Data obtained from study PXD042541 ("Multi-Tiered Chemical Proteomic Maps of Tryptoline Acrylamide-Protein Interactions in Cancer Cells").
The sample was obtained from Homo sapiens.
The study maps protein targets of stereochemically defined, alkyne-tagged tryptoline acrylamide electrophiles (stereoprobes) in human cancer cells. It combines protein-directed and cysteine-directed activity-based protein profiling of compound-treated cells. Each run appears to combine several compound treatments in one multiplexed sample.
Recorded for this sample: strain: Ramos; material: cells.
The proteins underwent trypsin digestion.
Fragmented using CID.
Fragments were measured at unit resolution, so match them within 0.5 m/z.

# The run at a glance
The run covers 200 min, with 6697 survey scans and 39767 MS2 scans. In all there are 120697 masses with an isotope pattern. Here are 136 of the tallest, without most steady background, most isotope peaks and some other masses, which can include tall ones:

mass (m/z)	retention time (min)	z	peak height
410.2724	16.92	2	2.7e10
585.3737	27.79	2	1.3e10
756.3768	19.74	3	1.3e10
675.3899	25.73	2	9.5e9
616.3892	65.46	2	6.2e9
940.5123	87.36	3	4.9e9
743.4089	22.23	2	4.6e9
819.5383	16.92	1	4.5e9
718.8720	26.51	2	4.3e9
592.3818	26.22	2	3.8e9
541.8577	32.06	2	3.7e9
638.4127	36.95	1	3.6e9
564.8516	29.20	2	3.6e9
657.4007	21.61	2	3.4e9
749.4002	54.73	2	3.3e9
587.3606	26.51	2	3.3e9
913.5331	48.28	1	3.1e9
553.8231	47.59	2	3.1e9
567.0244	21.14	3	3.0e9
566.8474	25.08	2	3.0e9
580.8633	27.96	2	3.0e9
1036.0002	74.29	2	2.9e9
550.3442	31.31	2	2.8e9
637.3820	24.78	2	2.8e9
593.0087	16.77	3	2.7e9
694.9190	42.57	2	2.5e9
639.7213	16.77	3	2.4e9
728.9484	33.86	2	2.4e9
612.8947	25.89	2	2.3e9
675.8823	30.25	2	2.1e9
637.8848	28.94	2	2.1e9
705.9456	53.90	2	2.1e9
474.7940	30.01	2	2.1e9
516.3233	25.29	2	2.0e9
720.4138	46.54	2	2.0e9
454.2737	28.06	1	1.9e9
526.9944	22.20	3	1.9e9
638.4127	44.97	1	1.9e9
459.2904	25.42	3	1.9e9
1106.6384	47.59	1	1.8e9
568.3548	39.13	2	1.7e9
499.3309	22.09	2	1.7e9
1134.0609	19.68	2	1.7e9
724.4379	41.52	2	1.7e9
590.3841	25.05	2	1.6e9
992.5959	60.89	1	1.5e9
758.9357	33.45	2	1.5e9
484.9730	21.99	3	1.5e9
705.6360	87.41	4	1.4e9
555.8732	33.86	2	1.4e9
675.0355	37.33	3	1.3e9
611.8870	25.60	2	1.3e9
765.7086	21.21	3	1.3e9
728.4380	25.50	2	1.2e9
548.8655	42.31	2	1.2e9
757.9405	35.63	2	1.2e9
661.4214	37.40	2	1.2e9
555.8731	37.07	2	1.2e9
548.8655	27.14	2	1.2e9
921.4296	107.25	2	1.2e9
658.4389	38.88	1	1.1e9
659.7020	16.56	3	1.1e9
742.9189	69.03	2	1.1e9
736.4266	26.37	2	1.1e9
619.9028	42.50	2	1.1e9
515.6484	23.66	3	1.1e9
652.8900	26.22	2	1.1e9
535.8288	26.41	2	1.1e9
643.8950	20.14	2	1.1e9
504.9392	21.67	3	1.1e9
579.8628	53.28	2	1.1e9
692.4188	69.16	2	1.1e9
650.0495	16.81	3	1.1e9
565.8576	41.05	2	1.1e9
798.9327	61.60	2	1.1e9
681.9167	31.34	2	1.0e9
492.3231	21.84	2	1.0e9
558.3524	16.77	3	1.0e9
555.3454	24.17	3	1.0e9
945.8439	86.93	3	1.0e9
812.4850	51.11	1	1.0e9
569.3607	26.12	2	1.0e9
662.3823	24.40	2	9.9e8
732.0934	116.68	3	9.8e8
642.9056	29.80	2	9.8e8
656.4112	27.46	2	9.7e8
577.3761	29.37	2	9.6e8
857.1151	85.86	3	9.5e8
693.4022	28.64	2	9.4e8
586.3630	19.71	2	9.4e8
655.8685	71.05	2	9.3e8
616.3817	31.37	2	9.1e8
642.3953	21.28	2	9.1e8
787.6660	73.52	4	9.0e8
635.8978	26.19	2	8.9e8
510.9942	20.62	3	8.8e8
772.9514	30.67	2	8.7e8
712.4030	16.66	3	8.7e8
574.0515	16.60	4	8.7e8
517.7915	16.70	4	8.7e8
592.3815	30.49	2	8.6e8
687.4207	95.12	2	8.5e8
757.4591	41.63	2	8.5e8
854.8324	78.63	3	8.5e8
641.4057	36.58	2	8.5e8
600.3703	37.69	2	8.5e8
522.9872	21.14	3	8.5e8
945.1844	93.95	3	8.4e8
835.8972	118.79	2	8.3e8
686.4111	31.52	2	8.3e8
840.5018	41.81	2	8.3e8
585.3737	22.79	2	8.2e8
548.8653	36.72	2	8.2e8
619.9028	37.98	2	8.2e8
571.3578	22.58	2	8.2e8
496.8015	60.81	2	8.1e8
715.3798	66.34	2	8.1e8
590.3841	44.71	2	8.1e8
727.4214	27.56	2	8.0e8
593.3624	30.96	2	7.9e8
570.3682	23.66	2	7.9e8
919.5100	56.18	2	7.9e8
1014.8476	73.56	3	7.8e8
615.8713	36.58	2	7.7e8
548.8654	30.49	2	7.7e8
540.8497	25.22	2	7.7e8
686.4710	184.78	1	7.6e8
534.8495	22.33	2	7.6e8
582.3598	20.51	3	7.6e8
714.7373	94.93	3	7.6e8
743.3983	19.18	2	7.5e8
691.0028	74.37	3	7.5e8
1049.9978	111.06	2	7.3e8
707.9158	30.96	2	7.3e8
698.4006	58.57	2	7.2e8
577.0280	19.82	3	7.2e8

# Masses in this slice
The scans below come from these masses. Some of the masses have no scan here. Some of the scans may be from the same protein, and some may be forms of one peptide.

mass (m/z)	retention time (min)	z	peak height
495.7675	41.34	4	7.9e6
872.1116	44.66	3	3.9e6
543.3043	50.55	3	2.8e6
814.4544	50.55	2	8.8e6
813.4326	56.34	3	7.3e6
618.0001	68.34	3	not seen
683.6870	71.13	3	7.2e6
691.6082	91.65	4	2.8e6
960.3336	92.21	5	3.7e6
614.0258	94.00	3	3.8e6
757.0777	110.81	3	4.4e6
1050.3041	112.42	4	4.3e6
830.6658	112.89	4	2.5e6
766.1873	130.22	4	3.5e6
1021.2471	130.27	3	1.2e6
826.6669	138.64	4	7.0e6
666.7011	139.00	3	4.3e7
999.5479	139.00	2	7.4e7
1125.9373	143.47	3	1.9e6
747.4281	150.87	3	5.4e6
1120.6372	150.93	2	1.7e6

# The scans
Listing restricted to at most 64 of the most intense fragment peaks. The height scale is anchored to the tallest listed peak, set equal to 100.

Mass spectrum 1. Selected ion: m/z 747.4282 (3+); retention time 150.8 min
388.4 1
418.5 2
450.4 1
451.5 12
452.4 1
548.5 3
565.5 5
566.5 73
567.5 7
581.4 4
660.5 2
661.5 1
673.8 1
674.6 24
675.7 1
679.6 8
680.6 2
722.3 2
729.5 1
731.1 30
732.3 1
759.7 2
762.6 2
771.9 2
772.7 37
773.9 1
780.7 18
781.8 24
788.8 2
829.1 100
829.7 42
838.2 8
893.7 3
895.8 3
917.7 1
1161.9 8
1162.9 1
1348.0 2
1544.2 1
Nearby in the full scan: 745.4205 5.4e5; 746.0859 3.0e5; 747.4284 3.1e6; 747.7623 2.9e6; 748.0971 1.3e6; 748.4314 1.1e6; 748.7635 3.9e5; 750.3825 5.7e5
Putative peptide: [TMTpro]-LSGLIEDEWITIDK[TMTpro]
Confidence: 0.99
From: tRNA (guanosine(18)-2'-O)-methyltransferase TARBP1 (TARBP1, Q13395)
Identified fragments:
b(1)+: 418.5
y(1)+: 451.5
y(1)+ isotope: 452.4
y(2)-H2O+: 548.5
y(2)+: 566.5
y(2)+ isotope: 567.5
b(8)++: 581.4
b(9)++: 674.6
y(3)+: 679.6
y(3)+ isotope: 680.6
b(10)++: 731.1
b(11)-H2O++: 772.7
y(4)+: 780.7
b(11)++: 781.8
b(12)-H2O++: 829.1
b(12)++: 838.2
y(5)+: 893.7
b(13)++: 895.8
b(6)+: 917.7
b(8)+: 1161.9
b(8)+ isotope: 1162.9
b(9)+: 1348.0

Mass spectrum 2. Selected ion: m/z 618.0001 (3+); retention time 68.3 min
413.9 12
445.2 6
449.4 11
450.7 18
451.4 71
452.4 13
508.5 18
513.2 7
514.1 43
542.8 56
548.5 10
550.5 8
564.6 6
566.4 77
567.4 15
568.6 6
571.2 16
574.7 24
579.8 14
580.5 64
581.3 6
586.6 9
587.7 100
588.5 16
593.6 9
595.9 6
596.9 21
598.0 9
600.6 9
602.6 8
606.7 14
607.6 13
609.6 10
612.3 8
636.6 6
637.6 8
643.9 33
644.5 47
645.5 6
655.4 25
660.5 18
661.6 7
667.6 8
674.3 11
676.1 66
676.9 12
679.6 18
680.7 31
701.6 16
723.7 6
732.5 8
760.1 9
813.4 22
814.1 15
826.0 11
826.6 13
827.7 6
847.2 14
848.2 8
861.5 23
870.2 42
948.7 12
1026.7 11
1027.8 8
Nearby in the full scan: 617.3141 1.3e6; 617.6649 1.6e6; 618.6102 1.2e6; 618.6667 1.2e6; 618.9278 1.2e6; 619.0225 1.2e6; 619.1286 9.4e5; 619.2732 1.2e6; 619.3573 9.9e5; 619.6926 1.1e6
Putative peptide: [TMTpro]-M[Oxidation]GIGM[Oxidation]AEFLDK[TMTpro]
Confidence: 0.99
From: Squalene synthase (FDFT1, P37268)
Identified fragments:
b(5)++ or y(4)++: 413.9
b(6)++: 449.4
y(1)+: 451.4
y(6)++ or b(7)++: 514.1
y(2)-H2O+: 548.5
y(2)+: 566.4
y(2)+ isotope: 567.4
y(7)++ or b(8)++: 587.7
parent-H2O+++: 612.3
b(9)++: 643.9
y(3)+ or b(4)+: 679.6
y(4)+: 826.6
y(4)+ isotope: 827.7
y(6)+ or b(7)+: 1026.7

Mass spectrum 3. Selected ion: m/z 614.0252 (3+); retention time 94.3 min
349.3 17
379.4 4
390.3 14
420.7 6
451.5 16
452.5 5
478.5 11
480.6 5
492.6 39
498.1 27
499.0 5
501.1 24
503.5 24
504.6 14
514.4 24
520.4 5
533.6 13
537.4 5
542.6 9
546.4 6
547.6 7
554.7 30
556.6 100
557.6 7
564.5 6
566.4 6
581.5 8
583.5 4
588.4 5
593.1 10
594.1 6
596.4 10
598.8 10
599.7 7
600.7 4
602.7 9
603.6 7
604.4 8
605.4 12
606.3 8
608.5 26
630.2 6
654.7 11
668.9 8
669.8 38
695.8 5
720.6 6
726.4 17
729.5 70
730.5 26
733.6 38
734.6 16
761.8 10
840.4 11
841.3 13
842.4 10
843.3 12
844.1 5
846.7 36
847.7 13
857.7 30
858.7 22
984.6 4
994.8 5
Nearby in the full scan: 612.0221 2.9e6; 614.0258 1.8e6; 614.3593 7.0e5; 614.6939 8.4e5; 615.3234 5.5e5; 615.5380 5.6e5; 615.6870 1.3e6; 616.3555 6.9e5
Putative peptide: [TMTpro]-VEAELHQLLLASGR
Confidence: 0.99
From: Leucine-rich repeat-containing protein 14 (LRRC14, Q15048)
Identified fragments:
y(4)+: 390.3
b(6)++: 492.6
y(9)++: 498.1
y(5)+: 503.5
b(2)+: 533.6
y(10)++: 554.7
b(7)++: 556.6
b(3)+: 604.4
parent-H2O+++: 608.5
y(12)++: 654.7
b(9)++: 669.8
y(7)+: 729.5
y(7)+ isotope: 730.5
b(4)+: 733.6
b(4)+ isotope: 734.6
b(11)++: 761.8
b(5)+: 846.7
b(5)+ isotope: 847.7
y(8)+: 857.7
y(9)+: 994.8

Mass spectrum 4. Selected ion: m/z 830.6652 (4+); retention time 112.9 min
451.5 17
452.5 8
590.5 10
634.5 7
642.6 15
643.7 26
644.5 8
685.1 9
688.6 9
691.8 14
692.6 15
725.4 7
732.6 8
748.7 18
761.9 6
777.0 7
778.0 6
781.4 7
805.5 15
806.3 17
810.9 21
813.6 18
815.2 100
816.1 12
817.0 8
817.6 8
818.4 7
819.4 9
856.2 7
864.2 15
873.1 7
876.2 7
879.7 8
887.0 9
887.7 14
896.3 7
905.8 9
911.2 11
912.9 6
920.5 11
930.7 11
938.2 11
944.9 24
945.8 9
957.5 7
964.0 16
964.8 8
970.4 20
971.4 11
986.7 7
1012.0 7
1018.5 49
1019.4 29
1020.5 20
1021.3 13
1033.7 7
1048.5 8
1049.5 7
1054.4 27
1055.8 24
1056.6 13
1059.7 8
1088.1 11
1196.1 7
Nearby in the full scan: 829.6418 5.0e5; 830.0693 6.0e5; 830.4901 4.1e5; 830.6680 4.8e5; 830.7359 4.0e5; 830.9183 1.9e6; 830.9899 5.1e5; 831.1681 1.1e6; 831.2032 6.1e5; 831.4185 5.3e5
Putative peptide: [TMTpro]-GLDFPAIQHVINYDM[Oxidation]PEEIENYVHR
Confidence: 0.99
From: Probable ATP-dependent RNA helicase DDX41 (DDX41, Q9UJV9)
Identified fragments:
b(3)+: 590.5
b(9)++: 642.6
b(10)++: 691.8
b(11)++: 748.7
b(12)++: 805.5
b(13)++: 887.0
y(14)++: 912.9
b(14)++: 944.9
b(7)+ or b(15)++: 1018.5
y(8)+: 1059.7

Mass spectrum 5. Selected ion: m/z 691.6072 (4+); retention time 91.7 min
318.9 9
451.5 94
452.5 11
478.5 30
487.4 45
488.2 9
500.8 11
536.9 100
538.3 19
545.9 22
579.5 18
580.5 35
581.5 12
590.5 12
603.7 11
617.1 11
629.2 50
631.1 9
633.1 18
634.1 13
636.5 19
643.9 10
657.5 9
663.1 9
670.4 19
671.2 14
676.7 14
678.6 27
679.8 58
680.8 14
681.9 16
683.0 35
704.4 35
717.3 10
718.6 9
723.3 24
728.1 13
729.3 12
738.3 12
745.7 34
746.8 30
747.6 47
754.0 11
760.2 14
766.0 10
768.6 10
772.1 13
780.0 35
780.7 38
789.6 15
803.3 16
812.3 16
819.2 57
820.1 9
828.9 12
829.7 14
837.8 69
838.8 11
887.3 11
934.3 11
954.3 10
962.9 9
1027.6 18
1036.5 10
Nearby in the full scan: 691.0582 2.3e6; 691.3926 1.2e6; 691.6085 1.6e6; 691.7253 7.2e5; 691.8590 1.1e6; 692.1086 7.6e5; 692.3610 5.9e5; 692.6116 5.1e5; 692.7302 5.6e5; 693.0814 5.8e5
Putative peptide: [TMTpro]-IGGDAATTVN[Deamidated]NSTPDFGFGGQK[TMTpro]
Confidence: 0.55
Next best: [TMTpro]-IGGDAATTVNN[Deamidated]STPDFGFGGQK[TMTpro] 0.20
Localization is not certain.
From: Far upstream element-binding protein 2 (KHSRP, Q92945), if the peptide is right
Identified fragments for the first candidate:
y(1)+: 451.5
y(1)+ isotope: 452.5
y(2)+: 579.5
y(8)++: 580.5
y(9)++: 629.2
y(3)+: 636.5
y(10)++: 679.8
b(5)+: 718.6
y(11)++: 723.3
b(13)-H2O++: 745.7
y(12)++: 780.0
b(6)+: 789.6
b(14)++: 803.3
y(13)++: 837.8
y(14)++: 887.3
b(16)++: 934.3
b(17)++: 962.9

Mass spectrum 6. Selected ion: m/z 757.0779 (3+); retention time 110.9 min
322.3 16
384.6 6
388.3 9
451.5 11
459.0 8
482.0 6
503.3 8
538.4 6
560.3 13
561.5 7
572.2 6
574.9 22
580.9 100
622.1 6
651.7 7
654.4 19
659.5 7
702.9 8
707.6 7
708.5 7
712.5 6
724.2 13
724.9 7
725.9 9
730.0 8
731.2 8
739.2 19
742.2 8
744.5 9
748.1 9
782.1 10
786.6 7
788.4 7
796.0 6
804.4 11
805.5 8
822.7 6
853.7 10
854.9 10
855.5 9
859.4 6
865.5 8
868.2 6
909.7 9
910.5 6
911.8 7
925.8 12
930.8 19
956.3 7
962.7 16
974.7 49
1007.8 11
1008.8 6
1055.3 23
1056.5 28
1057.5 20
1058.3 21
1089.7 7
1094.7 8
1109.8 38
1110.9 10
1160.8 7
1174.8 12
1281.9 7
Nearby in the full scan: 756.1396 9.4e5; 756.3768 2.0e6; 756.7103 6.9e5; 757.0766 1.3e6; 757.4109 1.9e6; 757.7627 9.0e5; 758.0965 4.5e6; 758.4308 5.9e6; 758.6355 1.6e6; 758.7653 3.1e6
Putative peptide: [TMTpro]-DRQVLEDFPTISLEFR
Confidence: 0.99
From: Squalene synthase (FDFT1, P37268)
Identified fragments:
y(2)+: 322.3
y(3)+: 451.5
b(5)++: 459.0
y(8)++: 482.0
b(7)++: 580.9
y(5)+: 651.7
b(8)++: 654.4
b(10)-H2O++: 744.5
b(4)-NH3+: 786.6
b(12)++: 853.7
y(7)+: 865.5
y(15)++: 925.8
y(8)+: 962.7
b(14)++: 974.7
y(9)+: 1109.8
y(9)+ isotope: 1110.9
b(7)+: 1160.8

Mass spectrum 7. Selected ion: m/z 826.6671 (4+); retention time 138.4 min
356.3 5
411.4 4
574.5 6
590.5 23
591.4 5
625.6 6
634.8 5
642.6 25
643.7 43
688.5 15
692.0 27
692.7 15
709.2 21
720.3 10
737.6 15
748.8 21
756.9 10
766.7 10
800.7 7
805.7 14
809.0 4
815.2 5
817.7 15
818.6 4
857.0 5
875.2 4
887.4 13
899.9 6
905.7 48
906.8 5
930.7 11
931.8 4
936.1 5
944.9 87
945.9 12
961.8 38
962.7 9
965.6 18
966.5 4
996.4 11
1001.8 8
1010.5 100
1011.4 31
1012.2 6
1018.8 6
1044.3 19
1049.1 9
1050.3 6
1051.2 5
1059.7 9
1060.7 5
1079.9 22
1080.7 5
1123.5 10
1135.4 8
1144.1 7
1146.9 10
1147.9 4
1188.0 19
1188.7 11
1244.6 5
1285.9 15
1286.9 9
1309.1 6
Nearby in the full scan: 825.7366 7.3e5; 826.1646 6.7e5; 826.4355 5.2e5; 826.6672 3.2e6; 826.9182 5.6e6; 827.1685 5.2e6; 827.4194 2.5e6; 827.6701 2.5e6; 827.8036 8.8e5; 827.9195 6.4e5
Against scan 4, this peptide measures about 15.99 Da lighter. Shared peaks include that scan's b(3)+, b(9)++, b(10)++, b(11)++, b(12)++, b(13)++, b(14)++ and y(8)+.
Putative peptide: [TMTpro]-GLDFPAIQHVINYDMPEEIENYVHR
Confidence: 0.99
From: Probable ATP-dependent RNA helicase DDX41 (DDX41, Q9UJV9)
Identified fragments:
y(3)+: 411.4
y(4)+: 574.5
b(3)+: 590.5
b(3)+ isotope: 591.4
b(9)++: 642.6
y(10)++: 643.7
y(5)+: 688.5
b(10)++: 692.0
y(11)++: 709.2
y(17)+++: 720.3
b(4)+: 737.6
b(11)++: 748.8
y(12)++: 766.7
b(12)++: 805.7
y(6)+: 817.7
y(6)+ isotope: 818.6
b(13)++: 887.4
b(6)+ or y(22)+++: 905.7
y(7)+: 930.7
y(7)+ isotope: 931.8
b(14)++: 944.9
y(15)++: 961.8
b(15)++: 1010.5
b(7)+: 1018.8
b(24)+++: 1044.3
y(8)+: 1059.7
y(8)+ isotope: 1060.7
y(17)++: 1079.9
b(17)++: 1123.5
b(8)+: 1146.9
b(8)+ isotope: 1147.9
b(18)++: 1188.0
y(9)+: 1188.7
b(19)++: 1244.6
y(10)+: 1285.9
y(10)+ isotope: 1286.9
b(20)++: 1309.1

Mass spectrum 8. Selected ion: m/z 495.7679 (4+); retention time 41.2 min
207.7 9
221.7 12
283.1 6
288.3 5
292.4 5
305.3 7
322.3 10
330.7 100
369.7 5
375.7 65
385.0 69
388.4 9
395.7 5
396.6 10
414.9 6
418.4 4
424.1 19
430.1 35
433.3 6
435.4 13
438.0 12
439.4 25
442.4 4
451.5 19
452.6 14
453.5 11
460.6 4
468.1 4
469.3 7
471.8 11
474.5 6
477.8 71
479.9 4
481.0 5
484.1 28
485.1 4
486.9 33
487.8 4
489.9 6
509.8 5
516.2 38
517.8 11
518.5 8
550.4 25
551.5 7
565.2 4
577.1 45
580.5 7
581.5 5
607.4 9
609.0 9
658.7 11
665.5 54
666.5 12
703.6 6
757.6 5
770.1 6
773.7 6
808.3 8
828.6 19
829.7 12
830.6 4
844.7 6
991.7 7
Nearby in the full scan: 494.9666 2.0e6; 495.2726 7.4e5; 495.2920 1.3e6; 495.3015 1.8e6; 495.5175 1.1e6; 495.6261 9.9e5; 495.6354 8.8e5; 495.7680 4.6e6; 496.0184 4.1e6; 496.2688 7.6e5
Putative peptide: [TMTpro]-HK[TMTpro]DYYDDLFR
Confidence: 0.99
From: Zinc finger protein Rlf (RLF, Q13129)
Identified fragments:
b(1)++: 221.7
y(2)-NH3+: 305.3
y(2)+: 322.3
y(6)++: 414.9
y(3)-NH3+: 418.4
y(3)+: 435.4
b(2)++: 438.0
b(5)+++: 439.4
b(1)+: 442.4
b(6)+++: 477.8
b(7)+++: 516.2
y(4)+: 550.4
y(4)+ isotope: 551.5
b(4)++: 577.1
b(5)++: 658.7
y(5)+: 665.5
y(5)+ isotope: 666.5
y(9)++: 770.1
b(7)++: 773.7
y(6)+: 828.6
y(6)+ isotope: 829.7
y(7)+: 991.7

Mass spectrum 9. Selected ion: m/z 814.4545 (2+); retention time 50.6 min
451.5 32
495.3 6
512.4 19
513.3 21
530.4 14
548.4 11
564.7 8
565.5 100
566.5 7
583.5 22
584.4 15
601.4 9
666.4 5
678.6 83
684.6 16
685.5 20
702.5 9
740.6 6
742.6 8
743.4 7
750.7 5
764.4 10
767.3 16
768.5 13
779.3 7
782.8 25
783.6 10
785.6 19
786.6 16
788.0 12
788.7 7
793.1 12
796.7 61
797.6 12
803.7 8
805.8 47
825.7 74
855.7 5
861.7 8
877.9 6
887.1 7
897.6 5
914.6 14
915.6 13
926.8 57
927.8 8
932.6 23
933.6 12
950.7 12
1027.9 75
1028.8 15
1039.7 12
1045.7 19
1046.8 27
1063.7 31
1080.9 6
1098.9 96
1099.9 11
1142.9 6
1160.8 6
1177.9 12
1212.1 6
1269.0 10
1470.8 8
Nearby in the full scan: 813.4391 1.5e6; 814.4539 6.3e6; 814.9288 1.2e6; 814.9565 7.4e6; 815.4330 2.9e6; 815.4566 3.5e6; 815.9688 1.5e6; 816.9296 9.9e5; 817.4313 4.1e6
Putative peptide: SGNTGIATTFINK[TMTpro]
Confidence: 0.99
From: Probable ATP-dependent RNA helicase DDX41 (DDX41, Q9UJV9)
Identified fragments:
y(1)+: 451.5
b(6)-H2O+: 512.4
b(6)-NH3+: 513.3
b(6)+: 530.4
y(2)-NH3+: 548.4
y(2)+: 565.5
y(2)+ isotope: 566.5
b(7)-H2O+: 583.5
b(7)+: 601.4
y(3)+: 678.6
b(8)-H2O+: 684.6
b(8)-NH3+: 685.5
b(8)+: 702.5
y(11)++: 742.6
b(9)-H2O+: 785.6
b(9)+: 803.7
parent-H2O++: 805.8
y(4)+: 825.7
y(5)+: 926.8
y(5)+ isotope: 927.8
b(10)-H2O+: 932.6
b(10)+: 950.7
y(6)+: 1027.9
y(6)+ isotope: 1028.8
b(11)-H2O+: 1045.7
b(11)+: 1063.7
y(7)-H2O+: 1080.9
y(7)+: 1098.9
y(7)+ isotope: 1099.9
b(12)-NH3+: 1160.8
b(12)+: 1177.9
y(8)+: 1212.1
y(9)+: 1269.0

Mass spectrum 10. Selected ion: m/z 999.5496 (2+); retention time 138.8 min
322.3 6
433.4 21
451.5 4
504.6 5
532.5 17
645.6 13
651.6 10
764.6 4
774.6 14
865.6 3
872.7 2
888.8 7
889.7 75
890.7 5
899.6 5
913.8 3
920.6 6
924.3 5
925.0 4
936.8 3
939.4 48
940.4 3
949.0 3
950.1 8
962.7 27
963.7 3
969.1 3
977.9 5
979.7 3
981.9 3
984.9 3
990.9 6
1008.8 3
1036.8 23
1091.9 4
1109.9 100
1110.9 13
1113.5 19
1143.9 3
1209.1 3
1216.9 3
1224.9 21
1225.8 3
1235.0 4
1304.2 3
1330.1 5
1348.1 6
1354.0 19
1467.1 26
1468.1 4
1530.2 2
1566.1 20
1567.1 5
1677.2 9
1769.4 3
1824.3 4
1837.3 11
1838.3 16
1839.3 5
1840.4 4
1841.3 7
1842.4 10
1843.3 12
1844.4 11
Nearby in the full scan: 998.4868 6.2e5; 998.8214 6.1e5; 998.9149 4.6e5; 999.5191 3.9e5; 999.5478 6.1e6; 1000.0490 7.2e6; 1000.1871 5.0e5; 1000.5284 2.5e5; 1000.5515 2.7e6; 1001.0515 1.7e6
Compared with scan 6, this peptide measures about 271.13 Da lighter. Recurring here: that scan's y(2)+, y(3)+, y(5)+, y(7)+, y(8)+ and y(9)+. Shifted by that mass: scan 6's b(7)+ to 889.7 (b(5)+ here).
Putative peptide: [TMTpro]-QVLEDFPTISLEFR
Confidence: 0.99
From: Squalene synthase (FDFT1, P37268)
Identified fragments:
y(2)+: 322.3
y(3)+: 451.5
a(2)+: 504.6
b(2)+: 532.5
b(3)+: 645.6
y(5)+: 651.6
y(6)+: 764.6
b(4)+: 774.6
y(7)+: 865.6
b(5)-NH3+: 872.7
b(5)+: 889.7
b(5)+ isotope: 890.7
y(8)+: 962.7
y(8)+ isotope: 963.7
parent-H2O++: 990.9
a(6)+: 1008.8
b(6)+: 1036.8
y(9)-H2O+: 1091.9
y(9)+: 1109.9
y(9)+ isotope: 1110.9
b(8)-H2O+: 1216.9
y(10)+: 1224.9
y(10)+ isotope: 1225.8
b(8)+: 1235.0
b(9)-H2O+: 1330.1
b(9)+: 1348.1
y(11)+: 1354.0
y(12)+: 1467.1
y(12)+ isotope: 1468.1
b(11)-H2O+: 1530.2
y(13)+: 1566.1
y(13)+ isotope: 1567.1
b(12)+: 1677.2
b(13)+: 1824.3

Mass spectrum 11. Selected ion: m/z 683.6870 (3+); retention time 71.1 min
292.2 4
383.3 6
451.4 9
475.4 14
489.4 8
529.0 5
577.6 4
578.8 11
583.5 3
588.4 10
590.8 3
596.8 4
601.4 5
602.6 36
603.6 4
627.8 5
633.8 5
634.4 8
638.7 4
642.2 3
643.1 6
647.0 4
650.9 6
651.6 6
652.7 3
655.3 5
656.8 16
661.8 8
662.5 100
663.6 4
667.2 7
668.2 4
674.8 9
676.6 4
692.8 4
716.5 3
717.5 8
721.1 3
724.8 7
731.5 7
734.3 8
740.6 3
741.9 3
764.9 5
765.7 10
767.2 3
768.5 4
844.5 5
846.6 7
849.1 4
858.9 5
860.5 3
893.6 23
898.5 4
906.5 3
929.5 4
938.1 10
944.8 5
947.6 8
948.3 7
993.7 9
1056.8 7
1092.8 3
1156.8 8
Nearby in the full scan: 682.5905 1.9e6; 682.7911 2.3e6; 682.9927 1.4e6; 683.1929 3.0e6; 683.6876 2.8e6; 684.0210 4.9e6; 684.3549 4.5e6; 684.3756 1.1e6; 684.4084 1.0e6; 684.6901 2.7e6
Putative peptide: [TMTpro]-AIIYQYM[Oxidation]EEIYHR
Confidence: 0.99
From: Squalene synthase (FDFT1, P37268)
Identified fragments:
y(3)+: 475.4
b(2)+: 489.4
y(8)++: 578.8
y(4)+: 588.4
b(3)+ or b(7)++: 602.6
y(9)++: 643.1
y(5)+: 717.5
b(4)+: 765.7
y(6)+: 846.6
b(5)+: 893.6
b(12)++: 938.1
y(7)+: 993.7
b(6)+: 1056.8
y(8)+: 1156.8

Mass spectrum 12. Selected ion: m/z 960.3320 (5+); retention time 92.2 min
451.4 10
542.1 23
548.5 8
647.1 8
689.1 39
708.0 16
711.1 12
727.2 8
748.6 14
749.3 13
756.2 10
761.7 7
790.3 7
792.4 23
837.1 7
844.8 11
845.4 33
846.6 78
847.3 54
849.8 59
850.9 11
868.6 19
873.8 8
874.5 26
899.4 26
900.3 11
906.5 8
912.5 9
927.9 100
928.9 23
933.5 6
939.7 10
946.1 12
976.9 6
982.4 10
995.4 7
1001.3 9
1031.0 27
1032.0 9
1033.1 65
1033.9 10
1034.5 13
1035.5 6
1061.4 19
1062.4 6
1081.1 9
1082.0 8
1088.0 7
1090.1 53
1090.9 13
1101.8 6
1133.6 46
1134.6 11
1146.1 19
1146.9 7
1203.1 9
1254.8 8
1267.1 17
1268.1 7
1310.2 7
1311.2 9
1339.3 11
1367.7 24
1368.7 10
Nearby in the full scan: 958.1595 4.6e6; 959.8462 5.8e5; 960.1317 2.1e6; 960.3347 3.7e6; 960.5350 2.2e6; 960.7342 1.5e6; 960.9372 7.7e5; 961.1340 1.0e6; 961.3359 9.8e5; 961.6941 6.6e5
Putative peptide: [TMTpro]-ESEK[TMTpro]PLQ[Deamidated]TGLPTGLTENQSGGPLGVDSPSAELDK[TMTpro]K[TMTpro]
Confidence: 0.30
Next best: [TMTpro]-ESEK[TMTpro]PLQTGLPTGLTEN[Deamidated]QSGGPLGVDSPSAELDK[TMTpro]K[TMTpro] 0.20; [TMTpro]-ESEK[TMTpro]PLQTGLPTGLTENQ[Deamidated]SGGPLGVDSPSAELDK[TMTpro]K[TMTpro] 0.05
Localization is not certain.
From: Polyhomeotic-like protein 1 (PHC1, P78364), if the peptide is right
Identified fragments for the first candidate:
y(1)+: 451.4
b(4)++: 542.1
b(6)++: 647.1
y(8)++: 748.6
b(9)++: 790.3
b(10)++: 847.3
y(10)++: 849.8
y(12)++: 927.9
b(12)++: 946.1
y(14)++: 1033.1
y(15)++: 1061.4
y(16)++: 1090.1
y(17)++: 1133.6
b(16)++: 1146.1
b(17)++: 1203.1
b(18)++: 1267.1
b(19)++: 1311.2
b(20)++: 1339.3
b(21)++: 1367.7

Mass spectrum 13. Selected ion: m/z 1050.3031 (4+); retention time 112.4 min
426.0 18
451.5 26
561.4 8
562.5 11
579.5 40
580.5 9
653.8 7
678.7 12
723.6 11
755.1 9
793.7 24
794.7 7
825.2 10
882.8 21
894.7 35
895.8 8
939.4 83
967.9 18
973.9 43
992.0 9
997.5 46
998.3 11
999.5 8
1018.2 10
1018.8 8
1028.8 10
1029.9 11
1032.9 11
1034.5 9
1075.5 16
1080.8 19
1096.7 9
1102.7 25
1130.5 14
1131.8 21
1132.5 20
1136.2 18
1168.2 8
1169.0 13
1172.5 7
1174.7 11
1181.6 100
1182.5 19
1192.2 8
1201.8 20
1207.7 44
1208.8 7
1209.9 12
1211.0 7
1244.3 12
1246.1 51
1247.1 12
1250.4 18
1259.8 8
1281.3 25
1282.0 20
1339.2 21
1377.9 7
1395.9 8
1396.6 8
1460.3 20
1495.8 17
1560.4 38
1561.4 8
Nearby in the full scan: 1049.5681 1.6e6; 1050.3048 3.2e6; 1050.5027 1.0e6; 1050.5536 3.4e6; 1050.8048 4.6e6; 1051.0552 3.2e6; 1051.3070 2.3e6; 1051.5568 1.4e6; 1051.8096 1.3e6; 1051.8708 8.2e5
Putative peptide: [TMTpro]-LK[TMTpro]PGDWSQQDIGTNLVEADNQAEWTDVQK[TMTpro]
Confidence: 0.99
From: tRNA (guanosine(18)-2'-O)-methyltransferase TARBP1 (TARBP1, Q13395)
Identified fragments:
b(2)++: 426.0
y(1)+: 451.5
y(2)-H2O+: 561.4
y(2)-NH3+: 562.5
y(2)+: 579.5
y(2)+ isotope: 580.5
b(6)++: 653.8
y(3)+: 678.7
y(4)+: 793.7
y(4)+ isotope: 794.7
b(9)++: 825.2
b(10)++: 882.8
y(5)+: 894.7
y(5)+ isotope: 895.8
b(11)++: 939.4
b(12)++: 967.9
b(13)++: 1018.2
b(14)++: 1075.5
y(6)+: 1080.8
b(15)++: 1131.8
b(16)-H2O++: 1172.5
b(16)++: 1181.6
y(7)+: 1209.9
y(7)+ isotope: 1211.0
b(17)++: 1246.1
b(18)++: 1281.3
b(19)++: 1339.2
b(20)++: 1395.9

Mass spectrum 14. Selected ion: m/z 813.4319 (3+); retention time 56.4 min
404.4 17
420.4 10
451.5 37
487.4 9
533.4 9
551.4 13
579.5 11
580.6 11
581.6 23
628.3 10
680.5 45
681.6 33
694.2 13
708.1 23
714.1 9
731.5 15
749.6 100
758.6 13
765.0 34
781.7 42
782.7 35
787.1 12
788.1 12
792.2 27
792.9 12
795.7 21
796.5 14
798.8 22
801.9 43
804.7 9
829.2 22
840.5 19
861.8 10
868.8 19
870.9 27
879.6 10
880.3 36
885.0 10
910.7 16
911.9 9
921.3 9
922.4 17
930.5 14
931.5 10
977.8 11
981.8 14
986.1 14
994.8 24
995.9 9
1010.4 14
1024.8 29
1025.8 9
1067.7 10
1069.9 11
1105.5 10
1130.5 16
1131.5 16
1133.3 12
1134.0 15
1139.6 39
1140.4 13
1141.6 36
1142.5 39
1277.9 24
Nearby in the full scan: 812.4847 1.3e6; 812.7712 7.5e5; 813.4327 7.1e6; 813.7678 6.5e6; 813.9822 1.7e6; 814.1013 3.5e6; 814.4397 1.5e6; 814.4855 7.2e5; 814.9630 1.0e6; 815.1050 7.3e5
Putative peptide: [TMTpro]-DLFPSLGNEHNQTTEK[TMTpro]
Confidence: 0.99
From: Zinc finger protein Rlf (RLF, Q13129)
Identified fragments:
b(1)+: 420.4
y(1)+: 451.5
b(2)+: 533.4
y(2)+: 580.6
b(3)+: 680.5
y(3)+: 681.6
b(10)++: 708.1
y(10)++: 731.5
a(4)+: 749.6
b(11)++: 765.0
y(4)+: 782.7
b(12)++: 829.2
b(13)++: 879.6
y(13)++: 880.3
y(5)+: 910.7
b(6)+: 977.8
b(15)++: 994.8
y(15)++: 1010.4
y(6)+: 1024.8
y(6)+ isotope: 1025.8
b(9)+: 1277.9

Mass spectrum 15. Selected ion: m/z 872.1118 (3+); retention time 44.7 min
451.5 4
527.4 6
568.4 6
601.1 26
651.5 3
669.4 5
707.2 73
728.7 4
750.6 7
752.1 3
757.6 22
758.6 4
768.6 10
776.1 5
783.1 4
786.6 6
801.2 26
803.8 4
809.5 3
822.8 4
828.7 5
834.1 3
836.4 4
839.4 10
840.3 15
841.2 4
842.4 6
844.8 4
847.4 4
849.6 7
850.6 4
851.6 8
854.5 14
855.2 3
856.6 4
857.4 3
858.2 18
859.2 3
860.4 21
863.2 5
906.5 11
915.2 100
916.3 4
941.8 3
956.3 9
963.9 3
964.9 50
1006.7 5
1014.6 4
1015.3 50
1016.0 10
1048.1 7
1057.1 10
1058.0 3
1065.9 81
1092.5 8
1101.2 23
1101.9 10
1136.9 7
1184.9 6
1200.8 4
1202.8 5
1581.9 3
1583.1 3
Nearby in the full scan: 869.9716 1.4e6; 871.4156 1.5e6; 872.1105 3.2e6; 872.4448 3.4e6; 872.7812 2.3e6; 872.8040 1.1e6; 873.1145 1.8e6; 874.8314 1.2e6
Putative peptide: IGGDAATTVNNSTPDFGFGGQK[TMTpro]R
Confidence: 0.99
From: Far upstream element-binding protein 2 (KHSRP, Q92945)
Identified fragments:
y(7)++: 527.4
b(7)-H2O+: 568.4
y(8)++: 601.1
b(8)-H2O+: 669.4
y(10)++: 707.2
y(11)++: 757.6
b(9)+: 786.6
y(12)++: 801.2
y(13)++: 858.2
y(14)++: 915.2
y(15)++: 964.9
b(11)+: 1014.6
y(16)++: 1015.3
y(17)++: 1065.9
y(18)++: 1101.2
y(19)++: 1136.9
y(8)+: 1200.8

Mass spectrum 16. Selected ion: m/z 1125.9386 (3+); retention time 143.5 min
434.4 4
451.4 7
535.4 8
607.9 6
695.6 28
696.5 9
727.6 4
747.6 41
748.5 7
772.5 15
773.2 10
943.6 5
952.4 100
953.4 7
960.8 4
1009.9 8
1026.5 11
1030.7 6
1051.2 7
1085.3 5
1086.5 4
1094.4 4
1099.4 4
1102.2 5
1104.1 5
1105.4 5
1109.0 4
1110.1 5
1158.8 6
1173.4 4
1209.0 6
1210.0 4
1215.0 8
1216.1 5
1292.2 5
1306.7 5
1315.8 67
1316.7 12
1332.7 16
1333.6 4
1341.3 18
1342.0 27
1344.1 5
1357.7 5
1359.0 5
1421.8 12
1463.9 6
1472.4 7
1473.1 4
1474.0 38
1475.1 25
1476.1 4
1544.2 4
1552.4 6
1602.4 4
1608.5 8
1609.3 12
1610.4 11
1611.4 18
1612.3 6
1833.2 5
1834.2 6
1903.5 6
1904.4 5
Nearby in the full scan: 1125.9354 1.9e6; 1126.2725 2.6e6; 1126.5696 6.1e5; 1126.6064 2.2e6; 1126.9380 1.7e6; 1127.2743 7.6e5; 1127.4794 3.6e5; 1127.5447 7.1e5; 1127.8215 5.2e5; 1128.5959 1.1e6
Putative peptide: [TMTpro]-ETPDPWQSLDPFDSLESK[TMTpro]PFK[TMTpro]
Confidence: 0.99
From: Condensin-2 complex subunit H2 (NCAPH2, Q6IBW4)
Identified fragments:
y(1)+: 451.4
b(2)+: 535.4
y(5)++: 607.9
y(3)+: 695.6
y(3)+ isotope: 696.5
b(4)+: 747.6
b(4)+ isotope: 748.5
y(8)++: 772.5
y(11)++: 952.4
b(14)++: 960.8
y(12)++: 1009.9
b(6)+: 1030.7
b(7)+: 1158.8
y(5)+: 1215.0
y(5)+ isotope: 1216.1
b(18)++: 1341.3
b(10)+: 1474.0
b(10)+ isotope: 1475.1

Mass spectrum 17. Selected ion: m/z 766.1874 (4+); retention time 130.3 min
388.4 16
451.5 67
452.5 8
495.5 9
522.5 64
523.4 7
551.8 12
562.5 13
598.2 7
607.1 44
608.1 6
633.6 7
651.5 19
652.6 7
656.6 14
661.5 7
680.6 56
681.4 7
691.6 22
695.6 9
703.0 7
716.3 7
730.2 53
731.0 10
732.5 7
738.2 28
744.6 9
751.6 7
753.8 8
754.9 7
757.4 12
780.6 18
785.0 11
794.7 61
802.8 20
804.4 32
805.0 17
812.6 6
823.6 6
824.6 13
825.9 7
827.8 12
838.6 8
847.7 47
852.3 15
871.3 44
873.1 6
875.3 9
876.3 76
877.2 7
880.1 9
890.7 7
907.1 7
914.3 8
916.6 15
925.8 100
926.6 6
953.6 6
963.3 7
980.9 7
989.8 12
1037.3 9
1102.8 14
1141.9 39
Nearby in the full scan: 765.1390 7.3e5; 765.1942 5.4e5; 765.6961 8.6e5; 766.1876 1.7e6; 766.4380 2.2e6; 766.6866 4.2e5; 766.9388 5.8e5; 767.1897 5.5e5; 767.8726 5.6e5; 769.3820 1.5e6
Putative peptide: [TMTpro]-AGAASLDVIQEVEYVK[TMTpro]EEAK[TMTpro]
Confidence: 0.99
From: Probable ATP-dependent RNA helicase DDX41 (DDX41, Q9UJV9)
Identified fragments:
y(1)+: 451.5
y(1)+ isotope: 452.5
b(8)++: 495.5
y(2)+: 522.5
y(2)+ isotope: 523.4
b(10)-H2O++ or y(5)++: 607.1
y(3)-H2O+: 633.6
y(3)+: 651.5
y(3)+ isotope: 652.6
y(6)++: 656.6
b(11)++: 680.6
b(12)++: 730.2
y(7)++: 738.2
y(4)+: 780.6
b(13)++: 794.7
y(8)++: 802.8
y(9)++: 852.3
b(14)++: 876.3
b(7)+: 890.7
y(10)++ or b(15)-H2O++: 916.6
b(15)++: 925.8
y(11)++: 980.9
b(8)+: 989.8
y(12)++: 1037.3
b(9)+: 1102.8
b(16)++: 1141.9

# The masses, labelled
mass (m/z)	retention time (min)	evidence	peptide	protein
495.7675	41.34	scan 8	[TMTpro]-HK[TMTpro]DYYDDLFR	RLF
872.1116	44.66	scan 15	IGGDAATTVNNSTPDFGFGGQK[TMTpro]R	KHSRP
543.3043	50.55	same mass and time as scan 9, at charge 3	SGNTGIATTFINK[TMTpro]	DDX41
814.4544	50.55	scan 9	SGNTGIATTFINK[TMTpro]	DDX41
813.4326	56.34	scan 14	[TMTpro]-DLFPSLGNEHNQTTEK[TMTpro]	RLF
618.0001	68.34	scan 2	[TMTpro]-M[Oxidation]GIGM[Oxidation]AEFLDK[TMTpro]	FDFT1
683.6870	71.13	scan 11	[TMTpro]-AIIYQYM[Oxidation]EEIYHR	FDFT1
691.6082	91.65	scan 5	[TMTpro]-IGGDAATTVN[Deamidated]NSTPDFGFGGQK[TMTpro] (uncertain)	KHSRP, if the peptide is right
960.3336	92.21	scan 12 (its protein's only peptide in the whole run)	[TMTpro]-ESEK[TMTpro]PLQ[Deamidated]TGLPTGLTENQSGGPLGVDSPSAELDK[TMTpro]K[TMTpro] (only a guess)	PHC1, if the peptide is right (rests on one peptide)
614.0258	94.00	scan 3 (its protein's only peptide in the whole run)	[TMTpro]-VEAELHQLLLASGR	LRRC14 (rests on one peptide)
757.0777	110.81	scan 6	[TMTpro]-DRQVLEDFPTISLEFR	FDFT1
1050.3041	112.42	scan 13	[TMTpro]-LK[TMTpro]PGDWSQQDIGTNLVEADNQAEWTDVQK[TMTpro]	TARBP1
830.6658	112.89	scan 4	[TMTpro]-GLDFPAIQHVINYDM[Oxidation]PEEIENYVHR	DDX41
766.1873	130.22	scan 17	[TMTpro]-AGAASLDVIQEVEYVK[TMTpro]EEAK[TMTpro]	DDX41
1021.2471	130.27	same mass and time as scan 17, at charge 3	[TMTpro]-AGAASLDVIQEVEYVK[TMTpro]EEAK[TMTpro]	DDX41
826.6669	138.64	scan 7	[TMTpro]-GLDFPAIQHVINYDMPEEIENYVHR	DDX41
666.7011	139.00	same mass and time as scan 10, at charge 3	[TMTpro]-QVLEDFPTISLEFR	FDFT1
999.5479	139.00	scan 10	[TMTpro]-QVLEDFPTISLEFR	FDFT1
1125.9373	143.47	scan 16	[TMTpro]-ETPDPWQSLDPFDSLESK[TMTpro]PFK[TMTpro]	NCAPH2
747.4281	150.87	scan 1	[TMTpro]-LSGLIEDEWITIDK[TMTpro]	TARBP1
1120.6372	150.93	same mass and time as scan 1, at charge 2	[TMTpro]-LSGLIEDEWITIDK[TMTpro]	TARBP1

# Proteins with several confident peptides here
- Scans 1 and 13: 2 peptides of tRNA (guanosine(18)-2'-O)-methyltransferase TARBP1 (TARBP1, Q13395). These scans cover residues 1366-1379 and 1404-1432 of its 1621 residues.
- Scans 2, 6, 10 and 11: 4 peptides of Squalene synthase (FDFT1, P37268). These scans cover residues 118-133, 150-160 and 336-348 of its 417 residues.
- Scans 4, 7, 9 and 17: 3 peptides of Probable ATP-dependent RNA helicase DDX41 (DDX41, Q9UJV9). These scans cover residues 401-420, 495-519 and 526-538 of its 622 residues.
- Scans 8 and 14: 2 peptides of Zinc finger protein Rlf (RLF, Q13129). These scans cover residues 992-1007 and 1469-1478 of its 1914 residues.